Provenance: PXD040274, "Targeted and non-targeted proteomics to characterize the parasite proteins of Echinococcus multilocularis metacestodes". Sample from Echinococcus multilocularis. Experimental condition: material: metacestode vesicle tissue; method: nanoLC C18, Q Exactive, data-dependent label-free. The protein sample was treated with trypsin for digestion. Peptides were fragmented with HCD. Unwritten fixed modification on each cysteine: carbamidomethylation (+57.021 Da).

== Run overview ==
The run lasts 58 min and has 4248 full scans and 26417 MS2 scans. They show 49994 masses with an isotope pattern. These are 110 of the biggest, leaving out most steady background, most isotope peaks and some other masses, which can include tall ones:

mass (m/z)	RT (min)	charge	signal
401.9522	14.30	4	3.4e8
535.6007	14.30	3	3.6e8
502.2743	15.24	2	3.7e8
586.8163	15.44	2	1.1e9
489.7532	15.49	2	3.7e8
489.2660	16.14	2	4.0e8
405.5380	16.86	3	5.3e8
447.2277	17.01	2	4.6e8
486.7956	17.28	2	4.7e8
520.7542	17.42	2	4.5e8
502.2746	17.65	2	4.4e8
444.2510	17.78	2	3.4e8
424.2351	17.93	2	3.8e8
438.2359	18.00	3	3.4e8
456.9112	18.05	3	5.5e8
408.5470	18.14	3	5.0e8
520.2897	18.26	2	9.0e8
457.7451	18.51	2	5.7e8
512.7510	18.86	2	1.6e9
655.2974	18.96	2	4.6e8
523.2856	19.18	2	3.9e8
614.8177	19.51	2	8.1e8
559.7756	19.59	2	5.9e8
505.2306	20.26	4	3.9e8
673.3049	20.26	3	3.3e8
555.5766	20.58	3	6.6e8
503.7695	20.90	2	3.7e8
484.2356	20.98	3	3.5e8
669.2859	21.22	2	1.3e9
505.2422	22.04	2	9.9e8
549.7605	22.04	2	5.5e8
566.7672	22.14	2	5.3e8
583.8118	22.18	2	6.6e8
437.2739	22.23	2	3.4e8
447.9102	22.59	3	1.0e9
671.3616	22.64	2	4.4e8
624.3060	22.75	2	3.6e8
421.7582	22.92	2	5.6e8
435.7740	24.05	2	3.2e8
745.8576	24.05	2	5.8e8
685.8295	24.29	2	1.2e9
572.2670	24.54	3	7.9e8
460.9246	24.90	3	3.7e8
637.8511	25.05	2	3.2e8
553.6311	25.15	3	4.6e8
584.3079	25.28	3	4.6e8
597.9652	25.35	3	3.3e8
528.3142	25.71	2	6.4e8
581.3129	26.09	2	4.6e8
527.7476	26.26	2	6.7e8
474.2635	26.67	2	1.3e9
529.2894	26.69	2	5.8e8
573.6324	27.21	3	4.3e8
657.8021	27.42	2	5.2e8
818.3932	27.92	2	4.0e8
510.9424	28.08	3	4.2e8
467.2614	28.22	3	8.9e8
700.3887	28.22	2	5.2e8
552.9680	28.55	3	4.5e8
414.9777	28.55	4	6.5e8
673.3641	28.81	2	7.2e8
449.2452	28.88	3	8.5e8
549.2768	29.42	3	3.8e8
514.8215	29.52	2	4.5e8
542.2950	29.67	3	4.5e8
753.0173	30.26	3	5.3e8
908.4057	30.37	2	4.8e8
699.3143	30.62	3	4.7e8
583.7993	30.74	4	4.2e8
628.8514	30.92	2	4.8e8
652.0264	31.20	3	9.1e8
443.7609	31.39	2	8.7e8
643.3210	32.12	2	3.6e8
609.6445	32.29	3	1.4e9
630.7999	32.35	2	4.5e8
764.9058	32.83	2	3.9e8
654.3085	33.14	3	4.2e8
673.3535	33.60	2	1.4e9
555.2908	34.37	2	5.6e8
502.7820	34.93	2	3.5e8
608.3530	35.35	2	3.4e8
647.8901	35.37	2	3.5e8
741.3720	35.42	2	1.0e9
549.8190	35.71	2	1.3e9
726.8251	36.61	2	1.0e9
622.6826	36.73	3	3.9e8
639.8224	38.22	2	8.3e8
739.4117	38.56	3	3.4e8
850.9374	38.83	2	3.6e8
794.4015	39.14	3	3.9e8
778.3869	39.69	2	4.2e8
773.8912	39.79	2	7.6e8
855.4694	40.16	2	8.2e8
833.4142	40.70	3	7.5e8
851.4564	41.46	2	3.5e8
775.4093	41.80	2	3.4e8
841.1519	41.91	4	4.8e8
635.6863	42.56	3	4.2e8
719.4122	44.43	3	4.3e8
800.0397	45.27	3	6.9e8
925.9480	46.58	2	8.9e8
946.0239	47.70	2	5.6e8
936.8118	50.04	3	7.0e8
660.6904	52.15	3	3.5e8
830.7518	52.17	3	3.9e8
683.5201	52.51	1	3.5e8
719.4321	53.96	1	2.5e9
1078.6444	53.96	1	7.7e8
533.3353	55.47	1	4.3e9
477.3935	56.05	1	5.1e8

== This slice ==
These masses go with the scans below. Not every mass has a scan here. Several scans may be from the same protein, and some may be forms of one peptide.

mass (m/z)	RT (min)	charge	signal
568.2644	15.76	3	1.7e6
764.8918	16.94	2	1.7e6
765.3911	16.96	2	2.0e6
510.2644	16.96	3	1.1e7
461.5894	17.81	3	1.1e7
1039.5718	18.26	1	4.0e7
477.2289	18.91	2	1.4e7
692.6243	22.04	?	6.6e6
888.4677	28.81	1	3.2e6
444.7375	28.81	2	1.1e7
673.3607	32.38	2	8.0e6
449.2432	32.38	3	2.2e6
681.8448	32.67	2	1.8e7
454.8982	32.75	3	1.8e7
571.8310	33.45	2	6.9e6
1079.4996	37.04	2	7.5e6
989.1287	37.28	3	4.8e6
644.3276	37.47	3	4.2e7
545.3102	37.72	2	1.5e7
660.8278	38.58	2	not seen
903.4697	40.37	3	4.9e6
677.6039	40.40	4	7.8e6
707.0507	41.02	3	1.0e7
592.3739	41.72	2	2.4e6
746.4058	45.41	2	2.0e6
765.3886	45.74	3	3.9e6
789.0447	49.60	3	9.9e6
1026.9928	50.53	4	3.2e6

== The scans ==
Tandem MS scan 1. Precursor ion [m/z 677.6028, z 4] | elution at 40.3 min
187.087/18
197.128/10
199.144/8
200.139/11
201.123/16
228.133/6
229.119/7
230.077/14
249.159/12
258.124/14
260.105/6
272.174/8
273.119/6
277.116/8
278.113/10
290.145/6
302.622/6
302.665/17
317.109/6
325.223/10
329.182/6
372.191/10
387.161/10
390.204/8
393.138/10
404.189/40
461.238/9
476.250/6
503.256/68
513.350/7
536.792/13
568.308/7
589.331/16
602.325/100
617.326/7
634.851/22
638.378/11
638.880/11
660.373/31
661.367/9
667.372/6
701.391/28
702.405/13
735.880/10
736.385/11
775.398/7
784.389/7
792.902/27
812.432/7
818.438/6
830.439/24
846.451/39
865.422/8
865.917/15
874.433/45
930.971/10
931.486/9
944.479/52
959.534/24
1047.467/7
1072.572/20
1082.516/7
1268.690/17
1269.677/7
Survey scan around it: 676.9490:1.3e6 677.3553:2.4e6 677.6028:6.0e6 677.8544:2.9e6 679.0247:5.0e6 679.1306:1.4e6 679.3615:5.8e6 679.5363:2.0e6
Fragment ions:
290.145	y(2)
404.189	y(3)
503.256	y(4)
602.325	y(5)
701.391	y(6)
830.439	y(7)
944.479	y(8)
1072.572	y(9)
536.792	y(9)^2
1268.690	y(11)
634.851	y(11)^2
735.880	y(13)^2
792.902	y(14)^2
874.433	y(15)^2
930.971	y(16)^2
200.139	b(2)
329.182	b(3)
476.250	b(4)
589.331	b(5)
660.373	b(6)
846.451	b(7)
959.534	b(8)
273.119	y(2)-17
387.161	y(3)-17
812.432	y(7)-18
784.389	y(14)-17^2
865.422	y(15)-18^2
865.917	y(15)-17^2
197.128	internal PV
199.144	internal VV
201.123	internal EV-28
229.119	internal EV
230.077	internal ND
258.124	internal AW
277.116	internal EF
278.113	internal YN
317.109	internal NDS
325.223	internal PVK
372.191	internal EFL-18
390.204	internal EFL
393.138	internal YND
461.238	internal EFLA
568.308	internal PVKNE
667.372	internal PVKNEV
736.385	y(13)^2 iso1
Peptide matches:
1. AKEFLAWLYNDSPVKNEVVVNDR at M+1 [0.99]
Protein: alpha-L-fucosidase (A0A068Y6A2)

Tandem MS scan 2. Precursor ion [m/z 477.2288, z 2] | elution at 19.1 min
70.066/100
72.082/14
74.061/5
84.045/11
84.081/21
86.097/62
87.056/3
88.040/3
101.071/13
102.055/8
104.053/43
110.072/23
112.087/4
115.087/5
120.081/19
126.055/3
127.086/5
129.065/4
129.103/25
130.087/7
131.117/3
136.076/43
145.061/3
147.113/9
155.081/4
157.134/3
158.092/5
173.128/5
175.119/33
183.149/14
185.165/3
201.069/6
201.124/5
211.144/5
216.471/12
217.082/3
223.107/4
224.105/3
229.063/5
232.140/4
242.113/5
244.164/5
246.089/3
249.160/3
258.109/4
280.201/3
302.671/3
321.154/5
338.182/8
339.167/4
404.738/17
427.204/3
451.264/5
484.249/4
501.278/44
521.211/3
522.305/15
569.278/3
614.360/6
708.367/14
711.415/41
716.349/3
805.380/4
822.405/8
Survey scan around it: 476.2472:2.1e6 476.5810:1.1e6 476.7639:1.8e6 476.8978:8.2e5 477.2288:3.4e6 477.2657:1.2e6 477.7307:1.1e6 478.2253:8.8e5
Fragment ions:
175.119	y(1)
338.182	y(2)
451.264	y(3)
522.305	y(4)
708.367	y(6)
822.405	y(7)
246.089	b(2)
158.092	y(1)-17
321.154	y(2)-17
805.380	y(7)-17
229.063	b(2)-17
258.109	internal GEA
84.045	immonium E-18
86.097	immonium L/I
87.056	immonium N
102.055	immonium E
104.053	immonium M
112.087	immonium R-17
136.076	immonium Y
Peptide matches:
1. MNGEAIYR [0.99]
Protein: alpha-L-fucosidase (A0A068Y6A2)

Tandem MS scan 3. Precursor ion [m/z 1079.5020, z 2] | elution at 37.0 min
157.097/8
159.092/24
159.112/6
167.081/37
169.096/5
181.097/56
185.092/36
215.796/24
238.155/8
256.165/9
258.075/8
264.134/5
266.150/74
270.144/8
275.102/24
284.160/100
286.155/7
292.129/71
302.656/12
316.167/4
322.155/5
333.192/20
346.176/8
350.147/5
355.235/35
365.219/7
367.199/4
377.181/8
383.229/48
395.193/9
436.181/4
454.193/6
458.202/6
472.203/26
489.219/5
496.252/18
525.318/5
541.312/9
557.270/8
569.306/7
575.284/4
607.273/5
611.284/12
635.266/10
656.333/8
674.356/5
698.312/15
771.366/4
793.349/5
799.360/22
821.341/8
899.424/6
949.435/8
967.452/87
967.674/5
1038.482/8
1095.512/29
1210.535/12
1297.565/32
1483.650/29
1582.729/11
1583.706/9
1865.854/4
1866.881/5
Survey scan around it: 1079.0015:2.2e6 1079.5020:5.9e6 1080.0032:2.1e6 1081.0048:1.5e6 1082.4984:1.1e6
Fragment ions:
333.192	y(2)
496.252	y(3)
611.284	y(4)
698.312	y(5)
799.360	y(6)
967.452	y(8)
1038.482	y(9)
1095.512	y(10)
1210.535	y(11)
1297.565	y(12)
1483.650	y(13)
1582.729	y(14)
1865.854	y(17)
292.129	b(2)
575.284	b(5)
674.356	b(6)
316.167	y(2)-17
949.435	y(8)-18
275.102	b(2)-17
458.202	b(4)-18
557.270	b(5)-18
656.333	b(6)-18
264.134	a(2)
157.097	internal PS-28
167.081	internal PS-18
169.096	internal AP
185.092	internal PS
266.150	internal PSV-18
270.144	internal PAT
284.160	internal PSV
286.155	internal VW
322.155	internal YW-28
350.147	internal YW
383.229	internal PSVV
472.203	internal PATSD
569.306	internal PSVVW
635.266	internal PATSDY
159.092	immonium W
Peptide matches:
1. YQPSVVWSDGAPATSDYWK at M+1 [0.99]
Protein: alpha-L-fucosidase (A0A068Y6A2)

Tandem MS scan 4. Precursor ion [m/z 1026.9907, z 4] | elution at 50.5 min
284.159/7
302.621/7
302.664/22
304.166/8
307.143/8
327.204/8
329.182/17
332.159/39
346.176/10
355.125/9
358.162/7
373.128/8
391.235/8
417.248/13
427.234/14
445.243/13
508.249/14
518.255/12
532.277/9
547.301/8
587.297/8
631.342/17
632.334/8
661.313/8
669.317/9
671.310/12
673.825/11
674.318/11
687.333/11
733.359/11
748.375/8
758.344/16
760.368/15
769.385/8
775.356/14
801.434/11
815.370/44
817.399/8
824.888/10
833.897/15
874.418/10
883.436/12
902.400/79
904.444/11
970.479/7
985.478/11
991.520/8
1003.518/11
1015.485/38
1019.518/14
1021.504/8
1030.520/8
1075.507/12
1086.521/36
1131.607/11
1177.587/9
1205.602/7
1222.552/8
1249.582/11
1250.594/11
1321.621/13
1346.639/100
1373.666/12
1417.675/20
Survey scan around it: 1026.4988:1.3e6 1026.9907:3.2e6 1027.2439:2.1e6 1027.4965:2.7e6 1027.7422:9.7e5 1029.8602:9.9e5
Fragment ions:
508.249	y(4)
671.310	y(5)
758.344	y(6)
815.370	y(7)
902.400	y(8)
1015.485	y(9)
1086.521	y(10)
1249.582	y(11)
1346.639	y(12)
673.825	y(12)^2
1417.675	y(13)
346.176	b(3)
445.243	b(4)
1177.587	b(12)
669.317	b(13)^2
769.385	b(15)^2
833.897	b(16)^2
883.436	b(17)^2
985.478	b(19)^2
427.234	b(4)-18
760.368	b(15)-18^2
824.888	b(16)-18^2
874.418	b(17)-18^2
417.248	a(4)
304.166	internal VFG
329.182	internal AISG
332.159	internal APY
358.162	internal VEE
532.277	internal PYAIS
547.301	internal PGHLAA
1250.594	y(11) iso1
Peptide matches:
1. FPTVPGHLAAGECVTEVFGVVEENFAPYAISGSYFEGR at M+1 [0.70]
2. FPTVPGHLAAGECVTEVFGVVEEN[+0.9840]FAPYAISGSYFEGR [0.25]
A deamidated peptide is hard to tell from a heavier isotope of the unmodified one.
Protein: Peptidase s8 s53 subtilisin kexin sedolisin (EmuJ_000166800, A0A087W013)

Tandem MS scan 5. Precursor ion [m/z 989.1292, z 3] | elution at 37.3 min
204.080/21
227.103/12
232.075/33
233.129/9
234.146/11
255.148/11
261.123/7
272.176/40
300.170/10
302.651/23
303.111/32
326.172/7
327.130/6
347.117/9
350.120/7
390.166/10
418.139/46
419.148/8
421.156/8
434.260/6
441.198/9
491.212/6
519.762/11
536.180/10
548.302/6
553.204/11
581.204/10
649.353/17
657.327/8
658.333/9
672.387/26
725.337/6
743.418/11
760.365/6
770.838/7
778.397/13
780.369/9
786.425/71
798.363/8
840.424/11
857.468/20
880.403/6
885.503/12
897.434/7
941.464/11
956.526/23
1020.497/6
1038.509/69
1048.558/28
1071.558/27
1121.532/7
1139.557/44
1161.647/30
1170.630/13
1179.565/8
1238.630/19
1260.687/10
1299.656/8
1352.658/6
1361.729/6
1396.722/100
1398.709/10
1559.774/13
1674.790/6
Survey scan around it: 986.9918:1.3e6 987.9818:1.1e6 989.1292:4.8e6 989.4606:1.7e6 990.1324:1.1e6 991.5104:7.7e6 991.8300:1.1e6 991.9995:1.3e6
Fragment ions:
234.146	y(2)
434.260	y(4)
548.302	y(5)
649.353	y(6)
778.397	y(7)
941.464	y(8)
1038.509	y(9)
519.762	y(9)^2
1139.557	y(10)
1238.630	y(11)
300.170	b(2)
840.424	b(7)
897.434	b(8)
1179.565	b(12)
770.838	b(15)^2
1020.497	y(9)-18
1121.532	y(10)-18
880.403	b(8)-17
272.176	a(2)
390.166	internal PYE
491.212	internal TPYE
Peptide matches:
1. WIANAHFGPGGASNCWVTPYETNSLSK at M+1 [0.98]
Protein: Peptidase s8 s53 subtilisin kexin sedolisin (EmuJ_000166800, A0A087W013)

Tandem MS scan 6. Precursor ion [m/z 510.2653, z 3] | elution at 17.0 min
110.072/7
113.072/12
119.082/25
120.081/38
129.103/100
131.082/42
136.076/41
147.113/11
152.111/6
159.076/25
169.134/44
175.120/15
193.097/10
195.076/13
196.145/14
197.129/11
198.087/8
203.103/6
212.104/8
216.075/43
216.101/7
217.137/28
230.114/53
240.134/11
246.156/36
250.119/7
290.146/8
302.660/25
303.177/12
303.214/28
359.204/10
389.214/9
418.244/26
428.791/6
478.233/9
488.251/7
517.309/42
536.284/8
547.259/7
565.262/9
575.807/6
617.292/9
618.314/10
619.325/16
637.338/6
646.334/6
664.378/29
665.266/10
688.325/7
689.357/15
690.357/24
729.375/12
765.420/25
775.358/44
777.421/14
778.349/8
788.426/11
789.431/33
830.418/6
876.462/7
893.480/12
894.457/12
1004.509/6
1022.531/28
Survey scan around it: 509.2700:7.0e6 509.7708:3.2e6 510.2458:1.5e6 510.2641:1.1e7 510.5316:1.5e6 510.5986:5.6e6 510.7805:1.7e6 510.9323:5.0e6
Fragment ions:
147.113	y(1)
303.214	y(2)
152.111	y(2)^2
418.244	y(3)
517.309	y(4)
664.378	y(5)
765.420	y(6)
893.480	y(7)
1022.531	y(8)
575.807	y(9)^2
729.375	y(12)^2
159.076	b(2)
216.101	b(3)
129.103	y(1)-18
876.462	y(7)-17
1004.509	y(8)-18
198.087	b(3)-18
547.259	b(10)-18^2
131.082	a(2)
478.233	internal GYKE
120.081	immonium F
136.076	immonium Y
Peptide matches:
1. ASGYKEQTFVDRK [0.99]
Protein: alpha-L-fucosidase (A0A068Y6A2)
Probably co-isolated: LMSAEEPSR, 2+, precursor 510.25. Ions: y(1) 175.120, y(3) 359.204, y(5) 617.292, y(6) 688.325, y(7) 775.358

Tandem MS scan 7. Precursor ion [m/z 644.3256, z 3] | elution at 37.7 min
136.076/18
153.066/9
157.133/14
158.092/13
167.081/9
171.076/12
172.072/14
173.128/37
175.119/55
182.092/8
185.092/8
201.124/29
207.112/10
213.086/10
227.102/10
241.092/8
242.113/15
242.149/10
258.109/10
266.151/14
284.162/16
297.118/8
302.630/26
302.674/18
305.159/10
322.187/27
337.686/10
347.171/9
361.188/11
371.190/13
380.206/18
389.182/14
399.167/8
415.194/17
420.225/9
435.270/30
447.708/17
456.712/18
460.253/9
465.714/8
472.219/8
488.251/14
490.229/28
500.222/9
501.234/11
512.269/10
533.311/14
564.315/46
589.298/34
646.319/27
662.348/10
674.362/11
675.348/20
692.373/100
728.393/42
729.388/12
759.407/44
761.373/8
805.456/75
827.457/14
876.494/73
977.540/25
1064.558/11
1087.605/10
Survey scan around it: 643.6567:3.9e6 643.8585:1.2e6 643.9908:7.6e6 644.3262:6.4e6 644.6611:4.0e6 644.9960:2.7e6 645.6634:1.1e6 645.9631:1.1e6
Fragment ions: nothing assigned
Peptide matches: not identified

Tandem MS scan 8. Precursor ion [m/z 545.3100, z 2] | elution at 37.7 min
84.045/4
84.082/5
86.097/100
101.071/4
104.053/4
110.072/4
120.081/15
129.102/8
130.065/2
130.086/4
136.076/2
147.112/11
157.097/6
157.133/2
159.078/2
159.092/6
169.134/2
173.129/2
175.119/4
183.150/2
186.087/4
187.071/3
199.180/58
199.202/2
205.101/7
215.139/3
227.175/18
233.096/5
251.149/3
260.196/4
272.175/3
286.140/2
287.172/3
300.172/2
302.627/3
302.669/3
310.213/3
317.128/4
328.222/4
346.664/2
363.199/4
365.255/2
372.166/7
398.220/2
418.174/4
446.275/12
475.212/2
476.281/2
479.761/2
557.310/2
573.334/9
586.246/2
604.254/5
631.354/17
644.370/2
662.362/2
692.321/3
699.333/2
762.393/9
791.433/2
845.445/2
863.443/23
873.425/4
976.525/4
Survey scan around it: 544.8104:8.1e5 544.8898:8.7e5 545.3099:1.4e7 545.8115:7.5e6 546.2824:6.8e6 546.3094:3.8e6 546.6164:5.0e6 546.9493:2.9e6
Fragment ions:
147.112	y(1)
260.196	y(2)
446.275	y(3)
631.354	y(5)
762.393	y(6)
863.443	y(7)
976.525	y(8)
227.175	b(2)
328.222	b(3)
129.102	y(1)-18
130.086	y(1)-17
557.310	y(4)-17
479.761	y(8)-18^2
310.213	b(3)-18
199.180	a(2)
186.087	internal GQ
205.101	internal TM-28
215.139	internal LT
233.096	internal TM
272.175	internal WL-28
300.172	internal WL
317.128	internal MGQ
372.166	internal GQW
418.174	internal TMGQ
84.045	immonium Q-17
84.082	immonium K-17
86.097	immonium L/I
101.071	immonium Q
104.053	immonium M
159.092	immonium W
Peptide matches:
1. LLTMGQWLK [0.99]
Protein: alpha-L-fucosidase (A0A068Y6A2)

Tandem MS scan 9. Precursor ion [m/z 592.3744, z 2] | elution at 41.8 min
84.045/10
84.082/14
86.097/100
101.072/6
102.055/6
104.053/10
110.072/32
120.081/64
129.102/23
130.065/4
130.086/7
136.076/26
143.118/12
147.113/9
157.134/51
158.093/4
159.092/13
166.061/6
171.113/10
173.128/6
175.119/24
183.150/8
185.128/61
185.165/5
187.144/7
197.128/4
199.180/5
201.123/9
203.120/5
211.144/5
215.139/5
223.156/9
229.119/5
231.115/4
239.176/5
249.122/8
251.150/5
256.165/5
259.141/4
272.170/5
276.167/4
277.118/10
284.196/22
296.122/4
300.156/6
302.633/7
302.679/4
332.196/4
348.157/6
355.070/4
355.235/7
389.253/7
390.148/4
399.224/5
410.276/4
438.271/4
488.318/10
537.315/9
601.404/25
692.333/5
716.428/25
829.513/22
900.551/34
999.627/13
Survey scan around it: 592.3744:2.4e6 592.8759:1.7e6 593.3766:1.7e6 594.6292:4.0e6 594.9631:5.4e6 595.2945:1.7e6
Fragment ions:
175.119	y(1)
276.167	y(2)
389.253	y(3)
488.318	y(4)
601.404	y(5)
716.428	y(6)
829.513	y(7)
900.551	y(8)
999.627	y(9)
185.128	b(2)
284.196	b(3)
355.235	b(4)
158.093	y(1)-17
259.141	y(2)-17
157.134	a(2)
143.118	internal VA-28
171.113	internal VA
187.144	internal IT-28
197.128	internal IT-18
201.123	internal LD-28
215.139	internal IT
229.119	internal LD
300.156	internal ALD
399.224	internal VALD
86.097	immonium L/I
Peptide matches:
1. ALVALDLVITR [0.99]
Protein: Peptidase s8 s53 subtilisin kexin sedolisin (EmuJ_000166800, A0A087W013)

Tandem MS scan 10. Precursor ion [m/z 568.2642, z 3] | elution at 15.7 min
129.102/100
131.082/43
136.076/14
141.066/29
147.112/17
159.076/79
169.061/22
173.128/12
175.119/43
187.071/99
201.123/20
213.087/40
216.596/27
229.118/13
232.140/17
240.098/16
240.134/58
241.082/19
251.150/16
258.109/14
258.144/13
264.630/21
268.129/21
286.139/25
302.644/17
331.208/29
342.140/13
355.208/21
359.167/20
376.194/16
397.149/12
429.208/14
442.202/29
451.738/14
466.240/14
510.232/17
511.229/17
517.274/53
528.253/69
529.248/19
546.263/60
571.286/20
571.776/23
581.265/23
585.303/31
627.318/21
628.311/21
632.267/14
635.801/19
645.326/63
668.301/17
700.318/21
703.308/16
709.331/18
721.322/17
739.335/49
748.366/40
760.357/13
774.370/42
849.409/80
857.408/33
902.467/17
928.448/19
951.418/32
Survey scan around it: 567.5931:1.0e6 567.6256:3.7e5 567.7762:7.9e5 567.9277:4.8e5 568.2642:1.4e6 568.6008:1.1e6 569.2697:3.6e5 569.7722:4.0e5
Fragment ions:
175.119	y(1)
232.140	y(2)
331.208	y(3)
517.274	y(5)
645.326	y(6)
774.370	y(7)
902.467	y(8)
451.738	y(8)^2
709.331	y(12)^2
187.071	b(2)
286.139	b(3)
627.318	y(6)-18
571.286	y(10)-18^2
571.776	y(10)-17^2
635.801	y(11)-18^2
700.318	y(12)-18^2
169.061	b(2)-18
268.129	b(3)-18
159.076	a(2)
258.144	a(3)
Peptide matches:
1. EGVEEQEKEQGEVGR [0.90]
Protein: Peptidase s8 s53 subtilisin kexin sedolisin (EmuJ_000166800, A0A087W013)

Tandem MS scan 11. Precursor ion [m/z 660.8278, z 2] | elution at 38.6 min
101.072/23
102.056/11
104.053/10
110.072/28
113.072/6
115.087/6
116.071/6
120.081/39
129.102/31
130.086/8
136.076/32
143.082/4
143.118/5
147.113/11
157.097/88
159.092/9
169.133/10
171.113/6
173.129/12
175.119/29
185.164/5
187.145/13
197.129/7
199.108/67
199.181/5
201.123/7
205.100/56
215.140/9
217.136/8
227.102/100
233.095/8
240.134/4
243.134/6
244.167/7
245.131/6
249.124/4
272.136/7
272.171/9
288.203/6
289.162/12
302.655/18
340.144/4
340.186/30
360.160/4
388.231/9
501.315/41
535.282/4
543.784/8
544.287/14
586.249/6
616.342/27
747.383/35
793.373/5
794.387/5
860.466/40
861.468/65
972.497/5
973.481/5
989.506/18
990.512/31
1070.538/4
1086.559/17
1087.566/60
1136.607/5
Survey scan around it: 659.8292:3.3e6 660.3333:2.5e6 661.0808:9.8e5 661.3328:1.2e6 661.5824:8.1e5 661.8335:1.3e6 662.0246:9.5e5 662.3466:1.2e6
Fragment ions:
175.119	y(1)
289.162	y(2)
388.231	y(3)
501.315	y(4)
616.342	y(5)
747.383	y(6)
860.466	y(7)
989.506	y(8)
1086.559	y(9)
543.784	y(9)^2
233.095	b(2)
272.136	y(2)-17
205.100	a(2)
340.186	internal PEL
360.160	internal LMD
102.056	immonium E
104.053	immonium M
544.287	y(9)^2 iso1
861.468	y(7) iso1
990.512	y(8) iso1
1087.566	y(9) iso1
Peptide matches:
1. TMPELMDLVNR at M+2 [0.90]
Protein: alpha-L-fucosidase (A0A068Y6A2)

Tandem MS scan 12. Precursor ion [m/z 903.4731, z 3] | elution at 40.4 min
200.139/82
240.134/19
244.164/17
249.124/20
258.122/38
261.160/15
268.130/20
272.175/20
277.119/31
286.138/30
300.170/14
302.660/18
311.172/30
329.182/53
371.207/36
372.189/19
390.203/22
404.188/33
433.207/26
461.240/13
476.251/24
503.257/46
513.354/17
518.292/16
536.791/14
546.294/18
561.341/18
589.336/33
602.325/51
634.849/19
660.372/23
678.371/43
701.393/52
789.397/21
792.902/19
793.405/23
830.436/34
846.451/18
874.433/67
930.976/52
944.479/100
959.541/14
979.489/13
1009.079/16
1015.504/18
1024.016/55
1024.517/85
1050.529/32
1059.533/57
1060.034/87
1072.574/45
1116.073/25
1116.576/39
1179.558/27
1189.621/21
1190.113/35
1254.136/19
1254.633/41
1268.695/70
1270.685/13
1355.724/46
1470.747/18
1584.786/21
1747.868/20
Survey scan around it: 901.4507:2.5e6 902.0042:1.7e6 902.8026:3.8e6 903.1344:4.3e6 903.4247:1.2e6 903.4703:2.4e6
Fragment ions:
404.188	y(3)
503.257	y(4)
602.325	y(5)
701.393	y(6)
830.436	y(7)
944.479	y(8)
1072.574	y(9)
536.791	y(9)^2
1268.695	y(11)
634.849	y(11)^2
1355.724	y(12)
678.371	y(12)^2
1470.747	y(13)
1584.786	y(14)
792.902	y(14)^2
1747.868	y(15)
874.433	y(15)^2
930.976	y(16)^2
1024.016	y(17)^2
1059.533	y(18)^2
1116.073	y(19)^2
793.405	y(20)^3
1254.136	y(21)^2
200.139	b(2)
329.182	b(3)
476.251	b(4)
589.336	b(5)
660.372	b(6)
846.451	b(7)
959.541	b(8)
1015.504	y(17)-17^2
1050.529	y(18)-18^2
311.172	b(3)-18
561.341	a(5)
249.124	internal EF-28
258.122	internal AW
261.160	internal FL
272.175	internal WL-28
277.119	internal EF
300.170	internal WL
371.207	internal LAW
372.189	internal KNE
390.203	internal EFL
461.240	internal EFLA
1024.517	y(17)^2 iso1
1060.034	y(18)^2 iso1
1116.576	y(19)^2 iso1
1254.633	y(21)^2 iso1
Peptide matches:
1. AKEFLAWLYNDSPVKNEVVVNDR at M+2 [0.99]
Protein: alpha-L-fucosidase (A0A068Y6A2)

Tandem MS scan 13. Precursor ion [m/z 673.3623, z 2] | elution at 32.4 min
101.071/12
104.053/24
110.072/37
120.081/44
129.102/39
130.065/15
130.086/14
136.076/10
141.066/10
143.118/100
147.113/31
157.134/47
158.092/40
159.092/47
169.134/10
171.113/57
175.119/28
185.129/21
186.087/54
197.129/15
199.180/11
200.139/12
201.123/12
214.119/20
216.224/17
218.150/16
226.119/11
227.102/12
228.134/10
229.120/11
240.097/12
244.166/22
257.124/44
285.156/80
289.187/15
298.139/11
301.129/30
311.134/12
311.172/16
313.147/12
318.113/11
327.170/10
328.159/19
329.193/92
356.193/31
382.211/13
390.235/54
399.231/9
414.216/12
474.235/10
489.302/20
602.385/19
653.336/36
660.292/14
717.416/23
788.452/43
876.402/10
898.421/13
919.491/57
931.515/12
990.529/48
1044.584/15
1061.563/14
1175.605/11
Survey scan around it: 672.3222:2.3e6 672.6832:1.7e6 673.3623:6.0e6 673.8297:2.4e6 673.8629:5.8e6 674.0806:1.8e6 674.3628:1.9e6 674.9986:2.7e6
Fragment ions:
147.113	y(1)
218.150	y(2)
289.187	y(3)
390.235	y(4)
489.302	y(5)
602.385	y(6)
717.416	y(7)
788.452	y(8)
919.491	y(9)
990.529	y(10)
1061.563	y(11)
1175.605	y(12)
171.113	b(2)
285.156	b(3)
356.193	b(4)
129.102	y(1)-18
130.086	y(1)-17
200.139	y(2)-18
201.123	y(2)-17
143.118	a(2)
158.092	internal NA-28
186.087	internal NA
214.119	internal VN
229.120	internal DL
257.124	internal NAA
318.113	internal MAD
104.053	immonium M
Peptide matches:
1. AVNAAMADLVTAAK [0.99]
Protein: Peptidase s8 s53 subtilisin kexin sedolisin (EmuJ_000166800, A0A087W013)

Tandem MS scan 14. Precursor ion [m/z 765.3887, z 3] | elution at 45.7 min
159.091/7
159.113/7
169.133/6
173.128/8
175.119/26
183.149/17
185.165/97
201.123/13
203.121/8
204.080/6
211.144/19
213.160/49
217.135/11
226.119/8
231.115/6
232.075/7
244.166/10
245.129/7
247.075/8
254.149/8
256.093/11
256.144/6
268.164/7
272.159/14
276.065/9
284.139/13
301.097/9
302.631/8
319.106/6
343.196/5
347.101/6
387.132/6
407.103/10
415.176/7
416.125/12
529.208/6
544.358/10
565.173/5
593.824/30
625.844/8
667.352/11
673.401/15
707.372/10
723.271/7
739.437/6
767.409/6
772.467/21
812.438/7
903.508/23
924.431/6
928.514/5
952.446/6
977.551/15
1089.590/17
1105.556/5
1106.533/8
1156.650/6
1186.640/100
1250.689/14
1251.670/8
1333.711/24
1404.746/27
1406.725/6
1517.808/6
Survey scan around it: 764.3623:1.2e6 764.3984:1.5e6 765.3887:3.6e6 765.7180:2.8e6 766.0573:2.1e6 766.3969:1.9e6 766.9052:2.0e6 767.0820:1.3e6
Fragment ions:
175.119	y(1)
544.358	y(4)
673.401	y(5)
772.467	y(6)
903.508	y(7)
1089.590	y(8)
1186.640	y(9)
593.824	y(9)^2
1333.711	y(10)
667.352	y(10)^2
1404.746	y(11)
213.160	b(2)
185.165	a(2)
173.128	internal SI-28
201.123	internal SI
203.121	internal MV-28
204.080	internal CA-28
217.135	internal FP-28
231.115	internal MV
232.075	internal CA
245.129	internal FP
247.075	internal MD
254.149	internal ASI-18
256.144	internal PW-28
272.159	internal ASI
276.065	internal DC
284.139	internal PW
301.097	internal CAS-18
319.106	internal CAS
343.196	internal ASIA
347.101	internal DCA
407.103	internal MDC
159.091	immonium W
Peptide matches:
1. VIMDCASIAFPWMVEQLKR [0.99]
Protein: Peptidase s8 s53 subtilisin kexin sedolisin (EmuJ_000166800, A0A087W013)

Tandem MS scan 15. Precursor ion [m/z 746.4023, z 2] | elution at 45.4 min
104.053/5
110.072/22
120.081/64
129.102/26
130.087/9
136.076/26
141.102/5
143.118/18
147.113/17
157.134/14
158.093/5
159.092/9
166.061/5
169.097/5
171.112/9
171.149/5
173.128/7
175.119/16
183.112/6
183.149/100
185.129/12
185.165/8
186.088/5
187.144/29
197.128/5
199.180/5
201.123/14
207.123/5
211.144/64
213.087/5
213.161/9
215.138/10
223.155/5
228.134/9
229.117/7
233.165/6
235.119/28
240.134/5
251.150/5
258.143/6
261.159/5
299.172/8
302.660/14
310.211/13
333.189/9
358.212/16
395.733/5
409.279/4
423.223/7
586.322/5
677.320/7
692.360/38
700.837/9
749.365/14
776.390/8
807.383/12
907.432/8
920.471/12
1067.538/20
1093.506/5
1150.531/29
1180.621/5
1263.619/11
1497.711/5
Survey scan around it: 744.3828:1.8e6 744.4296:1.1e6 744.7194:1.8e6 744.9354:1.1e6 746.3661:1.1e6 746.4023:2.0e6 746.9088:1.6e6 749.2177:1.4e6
Fragment ions:
147.113	y(1)
423.223	y(3)
692.360	y(6)
807.383	y(7)
920.471	y(8)
1067.538	y(9)
1180.621	y(10)
215.138	b(2)
129.102	y(1)-18
130.087	y(1)-17
258.143	y(2)-18
197.128	b(2)-18
187.144	a(2)
358.212	internal PLF
586.322	internal PLFID
120.081	immonium F
Peptide matches:
1. TLPLFIDPTAFEK [0.90]
Protein: Peptidase s8 s53 subtilisin kexin sedolisin (EmuJ_000166800, A0A087W013)

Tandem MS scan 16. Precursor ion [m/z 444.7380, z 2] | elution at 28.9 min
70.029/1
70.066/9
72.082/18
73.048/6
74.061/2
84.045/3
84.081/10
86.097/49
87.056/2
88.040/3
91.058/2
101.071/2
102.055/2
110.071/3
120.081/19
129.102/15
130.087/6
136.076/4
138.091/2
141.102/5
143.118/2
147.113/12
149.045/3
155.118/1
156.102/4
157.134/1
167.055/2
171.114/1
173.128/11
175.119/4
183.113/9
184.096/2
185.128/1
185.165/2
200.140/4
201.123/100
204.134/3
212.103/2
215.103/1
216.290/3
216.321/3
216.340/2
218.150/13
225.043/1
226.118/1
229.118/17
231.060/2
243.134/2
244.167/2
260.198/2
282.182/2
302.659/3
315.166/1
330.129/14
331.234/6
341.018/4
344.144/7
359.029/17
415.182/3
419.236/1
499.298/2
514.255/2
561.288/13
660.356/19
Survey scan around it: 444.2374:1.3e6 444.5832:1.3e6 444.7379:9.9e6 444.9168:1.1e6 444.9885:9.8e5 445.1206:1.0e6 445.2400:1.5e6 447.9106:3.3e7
Fragment ions:
147.113	y(1)
218.150	y(2)
331.234	y(3)
561.288	y(5)
660.356	y(6)
229.118	b(2)
129.102	y(1)-18
130.087	y(1)-17
200.140	y(2)-18
88.040	a(1)
201.123	a(2)
157.134	internal LA-28
185.128	internal LA
215.103	internal VD
231.060	internal DD
330.129	internal VDD
344.144	internal DDL
415.182	internal DDLA
72.082	immonium V
84.081	immonium K-17
86.097	immonium L/I
Peptide matches:
1. DLVDDLAK [0.99]
Protein: alpha-L-fucosidase (A0A068Y6A2)

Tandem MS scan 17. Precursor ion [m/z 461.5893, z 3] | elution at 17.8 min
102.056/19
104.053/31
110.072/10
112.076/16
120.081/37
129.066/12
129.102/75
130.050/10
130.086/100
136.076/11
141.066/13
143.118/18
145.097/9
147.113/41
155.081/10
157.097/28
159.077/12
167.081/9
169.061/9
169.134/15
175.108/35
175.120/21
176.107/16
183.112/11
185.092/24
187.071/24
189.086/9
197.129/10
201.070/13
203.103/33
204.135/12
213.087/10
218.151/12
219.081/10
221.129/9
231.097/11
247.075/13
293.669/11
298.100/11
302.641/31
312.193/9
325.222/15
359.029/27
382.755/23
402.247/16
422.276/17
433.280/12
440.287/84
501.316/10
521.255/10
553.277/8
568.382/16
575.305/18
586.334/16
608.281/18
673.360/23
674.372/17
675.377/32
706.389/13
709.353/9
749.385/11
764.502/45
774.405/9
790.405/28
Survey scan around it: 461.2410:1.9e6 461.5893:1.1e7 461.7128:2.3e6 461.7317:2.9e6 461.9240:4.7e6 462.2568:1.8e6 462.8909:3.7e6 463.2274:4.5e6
Fragment ions:
147.113	y(1)
440.287	y(4)
568.382	y(5)
764.502	y(7)
382.755	y(7)^2
433.280	y(8)^2
203.103	b(2)
129.102	y(1)-18
130.086	y(1)-17
325.222	y(3)-18
422.276	y(4)-18
185.092	b(2)-18
175.108	a(2)
102.056	immonium E
Peptide matches:
1. TTEGETPVKPPVK [0.99]
Protein: Peptidase s8 s53 subtilisin kexin sedolisin (EmuJ_000166800, A0A087W013)

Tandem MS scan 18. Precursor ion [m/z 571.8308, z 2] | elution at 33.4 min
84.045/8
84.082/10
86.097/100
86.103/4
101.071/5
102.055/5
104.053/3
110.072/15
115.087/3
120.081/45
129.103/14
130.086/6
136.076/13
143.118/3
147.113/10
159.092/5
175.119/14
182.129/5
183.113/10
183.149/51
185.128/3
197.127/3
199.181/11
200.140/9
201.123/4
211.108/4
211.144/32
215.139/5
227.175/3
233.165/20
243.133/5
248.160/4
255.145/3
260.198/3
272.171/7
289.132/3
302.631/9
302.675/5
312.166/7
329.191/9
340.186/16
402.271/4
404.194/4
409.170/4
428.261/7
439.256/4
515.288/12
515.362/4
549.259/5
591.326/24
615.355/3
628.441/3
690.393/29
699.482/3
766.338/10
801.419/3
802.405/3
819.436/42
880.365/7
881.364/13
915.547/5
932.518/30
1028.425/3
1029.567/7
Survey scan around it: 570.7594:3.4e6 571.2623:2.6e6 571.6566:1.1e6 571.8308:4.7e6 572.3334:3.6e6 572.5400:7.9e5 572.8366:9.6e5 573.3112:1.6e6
Fragment ions:
175.119	y(1)
272.171	y(2)
329.191	y(3)
428.261	y(4)
591.326	y(5)
690.393	y(6)
819.436	y(7)
932.518	y(8)
1029.567	y(9)
515.288	y(9)^2
211.144	b(2)
255.145	y(2)-17
312.166	y(3)-17
801.419	y(7)-18
802.405	y(7)-17
183.149	a(2)
215.139	internal LE-28
243.133	internal LE
340.186	internal PLE
439.256	internal PLEV
84.045	immonium E-18
86.097	immonium L/I
102.055	immonium E
136.076	immonium Y
Peptide matches:
1. LPLEVYVGPR [0.99]
Protein: Peptidase s8 s53 subtilisin kexin sedolisin (EmuJ_000166800, A0A087W013)

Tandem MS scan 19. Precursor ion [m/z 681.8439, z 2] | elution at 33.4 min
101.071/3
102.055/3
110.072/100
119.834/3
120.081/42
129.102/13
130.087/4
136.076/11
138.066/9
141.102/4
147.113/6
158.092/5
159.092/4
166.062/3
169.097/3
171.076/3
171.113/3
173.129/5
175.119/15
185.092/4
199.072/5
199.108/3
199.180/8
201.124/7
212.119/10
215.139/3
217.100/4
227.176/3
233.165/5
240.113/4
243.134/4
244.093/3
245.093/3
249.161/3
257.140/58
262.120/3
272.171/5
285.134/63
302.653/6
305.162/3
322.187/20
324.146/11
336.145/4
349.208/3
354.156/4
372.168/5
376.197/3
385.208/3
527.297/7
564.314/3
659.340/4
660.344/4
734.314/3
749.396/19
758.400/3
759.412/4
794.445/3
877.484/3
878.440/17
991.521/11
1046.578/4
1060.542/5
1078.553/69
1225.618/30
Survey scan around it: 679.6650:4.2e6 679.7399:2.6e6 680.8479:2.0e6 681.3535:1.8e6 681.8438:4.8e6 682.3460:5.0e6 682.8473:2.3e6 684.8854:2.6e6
Fragment ions:
175.119	y(1)
272.171	y(2)
1225.618	y(12)
749.396	b(6)
158.092	y(1)-17
101.071	immonium Q
110.072	immonium H
Peptide matches:
1. HNQRRGGGGGNPR [0.65]
2. none of these [0.35]
Protein: Kinesin protein KIF20A (EmuJ_001089300, A0A068YIP4), if the peptide is right

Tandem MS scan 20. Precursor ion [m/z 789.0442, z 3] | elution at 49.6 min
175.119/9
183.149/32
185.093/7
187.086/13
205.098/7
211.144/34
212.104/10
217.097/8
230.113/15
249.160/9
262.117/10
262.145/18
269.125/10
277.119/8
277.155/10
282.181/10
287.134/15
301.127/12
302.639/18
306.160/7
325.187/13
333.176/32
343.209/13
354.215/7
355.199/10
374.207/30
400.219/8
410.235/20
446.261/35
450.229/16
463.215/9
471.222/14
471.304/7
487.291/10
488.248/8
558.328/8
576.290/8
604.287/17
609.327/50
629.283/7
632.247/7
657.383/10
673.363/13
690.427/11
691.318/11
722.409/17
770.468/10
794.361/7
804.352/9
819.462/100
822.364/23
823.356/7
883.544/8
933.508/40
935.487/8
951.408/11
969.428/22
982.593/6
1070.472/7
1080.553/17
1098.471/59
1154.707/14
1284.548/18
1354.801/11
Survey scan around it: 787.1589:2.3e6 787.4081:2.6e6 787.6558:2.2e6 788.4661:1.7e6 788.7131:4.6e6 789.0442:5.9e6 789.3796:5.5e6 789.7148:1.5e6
Fragment ions:
262.145	y(2)
333.176	y(3)
446.261	y(4)
609.327	y(5)
722.409	y(6)
819.462	y(7)
410.235	y(7)^2
933.508	y(8)
205.098	b(2)
604.287	b(5)
691.318	b(6)
822.364	b(7)
969.428	b(8)
1098.471	b(9)
1284.548	b(10)
187.086	b(2)-18
804.352	b(7)-18
951.408	b(8)-18
576.290	a(5)
794.361	a(7)
1070.472	a(9)
183.149	internal PL-28
211.144	internal PL
212.104	internal NP
249.160	internal LY-28
262.117	internal FN
277.119	internal FE
277.155	internal LY
301.127	internal YH
325.187	internal NPL
374.207	internal PLY
487.291	internal PLYL
488.248	internal NPLY
558.328	internal PLYLA
Peptide matches:
1. FGVYHSMFEWFNPLYLADK at M+1 [0.99]
Protein: alpha-L-fucosidase (A0A068Y6A2)

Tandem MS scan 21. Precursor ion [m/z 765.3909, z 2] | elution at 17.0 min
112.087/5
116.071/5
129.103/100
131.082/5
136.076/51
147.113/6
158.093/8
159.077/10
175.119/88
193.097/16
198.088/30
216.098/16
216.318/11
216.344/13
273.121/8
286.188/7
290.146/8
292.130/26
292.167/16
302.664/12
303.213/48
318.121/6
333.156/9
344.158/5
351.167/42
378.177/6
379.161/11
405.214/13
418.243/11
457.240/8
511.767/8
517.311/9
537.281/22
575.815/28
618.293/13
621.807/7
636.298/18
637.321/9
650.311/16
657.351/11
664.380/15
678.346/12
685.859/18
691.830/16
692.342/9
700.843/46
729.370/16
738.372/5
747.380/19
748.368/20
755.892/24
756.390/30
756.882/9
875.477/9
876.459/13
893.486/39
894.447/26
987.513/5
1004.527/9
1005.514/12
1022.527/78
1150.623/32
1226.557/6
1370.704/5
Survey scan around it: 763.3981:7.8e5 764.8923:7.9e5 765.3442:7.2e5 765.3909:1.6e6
Fragment ions:
147.113	y(1)
303.213	y(2)
418.243	y(3)
517.311	y(4)
664.380	y(5)
893.486	y(7)
1022.527	y(8)
511.767	y(8)^2
1150.623	y(9)
575.815	y(9)^2
657.351	y(10)^2
1370.704	y(11)
685.859	y(11)^2
729.370	y(12)^2
159.077	b(2)
216.098	b(3)
379.161	b(4)
636.298	b(6)
1226.557	b(11)
691.830	b(12)^2
129.103	y(1)-18
286.188	y(2)-17
875.477	y(7)-18
876.459	y(7)-17
1004.527	y(8)-18
1005.514	y(8)-17
198.088	b(3)-18
618.293	b(6)-18
131.082	a(2)
351.167	a(4)
755.892	precursor-18^2
756.390	precursor-17^2
292.167	internal YK
112.087	immonium R-17
136.076	immonium Y
Peptide matches:
1. ASGYKEQTFVDRK at M+1 [0.99]
Protein: alpha-L-fucosidase (A0A068Y6A2)

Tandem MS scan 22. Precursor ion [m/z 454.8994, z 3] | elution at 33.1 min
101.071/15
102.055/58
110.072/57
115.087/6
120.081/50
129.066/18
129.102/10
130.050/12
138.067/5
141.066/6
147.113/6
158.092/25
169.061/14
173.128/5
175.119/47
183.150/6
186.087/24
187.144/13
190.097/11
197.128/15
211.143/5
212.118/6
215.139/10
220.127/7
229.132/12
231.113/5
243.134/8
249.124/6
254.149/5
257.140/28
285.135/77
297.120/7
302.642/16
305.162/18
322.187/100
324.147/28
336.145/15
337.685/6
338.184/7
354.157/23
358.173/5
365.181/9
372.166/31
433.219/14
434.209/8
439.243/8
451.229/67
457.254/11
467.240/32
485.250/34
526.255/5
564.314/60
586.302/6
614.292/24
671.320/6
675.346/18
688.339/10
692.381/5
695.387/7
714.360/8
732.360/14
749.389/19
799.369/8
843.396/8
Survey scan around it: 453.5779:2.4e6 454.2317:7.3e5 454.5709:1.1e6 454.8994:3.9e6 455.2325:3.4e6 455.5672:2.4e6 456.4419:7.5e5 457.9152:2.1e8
Fragment ions:
175.119	y(1)
614.292	y(7)
671.320	y(8)
692.381	b(5)
749.389	b(6)
158.092	y(1)-17
675.346	b(5)-17
337.685	b(5)-18^2
732.360	b(6)-17
101.071	immonium Q
110.072	immonium H
Peptide matches:
1. HNQRRGGGGGNPR [0.25]
2. none of these [0.75]
Protein: Kinesin protein KIF20A (EmuJ_001089300, A0A068YIP4), if the peptide is right

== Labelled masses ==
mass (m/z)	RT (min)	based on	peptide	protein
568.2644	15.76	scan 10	EGVEEQEKEQGEVGR	Peptidase s8 s53 subtilisin kexin sedolisin (A0A087W013)
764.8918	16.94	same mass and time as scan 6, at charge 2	ASGYKEQTFVDRK	alpha-L-fucosidase (A0A068Y6A2)
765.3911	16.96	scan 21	ASGYKEQTFVDRK at M+1	alpha-L-fucosidase (A0A068Y6A2)
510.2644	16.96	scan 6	ASGYKEQTFVDRK	alpha-L-fucosidase (A0A068Y6A2)
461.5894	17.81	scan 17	TTEGETPVKPPVK	Peptidase s8 s53 subtilisin kexin sedolisin (A0A087W013)
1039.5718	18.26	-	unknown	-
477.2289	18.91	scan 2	MNGEAIYR	alpha-L-fucosidase (A0A068Y6A2)
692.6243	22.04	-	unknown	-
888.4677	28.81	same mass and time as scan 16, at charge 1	DLVDDLAK	alpha-L-fucosidase (A0A068Y6A2)
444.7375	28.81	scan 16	DLVDDLAK	alpha-L-fucosidase (A0A068Y6A2)
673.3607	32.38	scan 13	AVNAAMADLVTAAK	Peptidase s8 s53 subtilisin kexin sedolisin (A0A087W013)
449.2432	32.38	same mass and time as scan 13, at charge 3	AVNAAMADLVTAAK	Peptidase s8 s53 subtilisin kexin sedolisin (A0A087W013)
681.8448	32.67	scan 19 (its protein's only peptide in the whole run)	HNQRRGGGGGNPR (uncertain)	Kinesin protein KIF20A (A0A068YIP4), if the peptide is right (rests on one peptide)
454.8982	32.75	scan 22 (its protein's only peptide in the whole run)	HNQRRGGGGGNPR (only a guess)	Kinesin protein KIF20A (A0A068YIP4), if the peptide is right (rests on one peptide)
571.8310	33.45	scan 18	LPLEVYVGPR	Peptidase s8 s53 subtilisin kexin sedolisin (A0A087W013)
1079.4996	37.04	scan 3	YQPSVVWSDGAPATSDYWK at M+1	alpha-L-fucosidase (A0A068Y6A2)
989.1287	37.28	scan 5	WIANAHFGPGGASNCWVTPYETNSLSK at M+1	Peptidase s8 s53 subtilisin kexin sedolisin (A0A087W013)
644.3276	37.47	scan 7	unknown	-
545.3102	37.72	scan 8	LLTMGQWLK	alpha-L-fucosidase (A0A068Y6A2)
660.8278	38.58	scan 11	TMPELMDLVNR at M+2	alpha-L-fucosidase (A0A068Y6A2)
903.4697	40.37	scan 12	AKEFLAWLYNDSPVKNEVVVNDR at M+2	alpha-L-fucosidase (A0A068Y6A2)
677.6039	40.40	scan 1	AKEFLAWLYNDSPVKNEVVVNDR at M+1	alpha-L-fucosidase (A0A068Y6A2)
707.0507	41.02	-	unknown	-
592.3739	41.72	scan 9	ALVALDLVITR	Peptidase s8 s53 subtilisin kexin sedolisin (A0A087W013)
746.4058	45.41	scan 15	TLPLFIDPTAFEK	Peptidase s8 s53 subtilisin kexin sedolisin (A0A087W013)
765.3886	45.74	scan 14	VIMDCASIAFPWMVEQLKR	Peptidase s8 s53 subtilisin kexin sedolisin (A0A087W013)
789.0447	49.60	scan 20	FGVYHSMFEWFNPLYLADK at M+1	alpha-L-fucosidase (A0A068Y6A2)
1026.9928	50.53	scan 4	FPTVPGHLAAGECVTEVFGVVEENFAPYAISGSYFEGR at M+1 (uncertain)	Peptidase s8 s53 subtilisin kexin sedolisin (A0A087W013)

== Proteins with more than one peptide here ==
- Scans 1, 2, 3, 6, 8, 11, 12, 16, 20 and 21: 8 peptides of alpha-L-fucosidase (A0A068Y6A2). These scans cover residues 154-161, 171-255 and 346-362 of its 469 residues.
- Scans 4, 5, 9, 10, 13, 14, 15, 17 and 18: 9 peptides of Peptidase s8 s53 subtilisin kexin sedolisin (EmuJ_000166800, A0A087W013). These scans cover residues 190-204, 796-808, 1268-1305, 1320-1329, 1361-1387, 1445-1458, 1517-1529, 1560-1570 and 1672-1690 of its 1731 residues.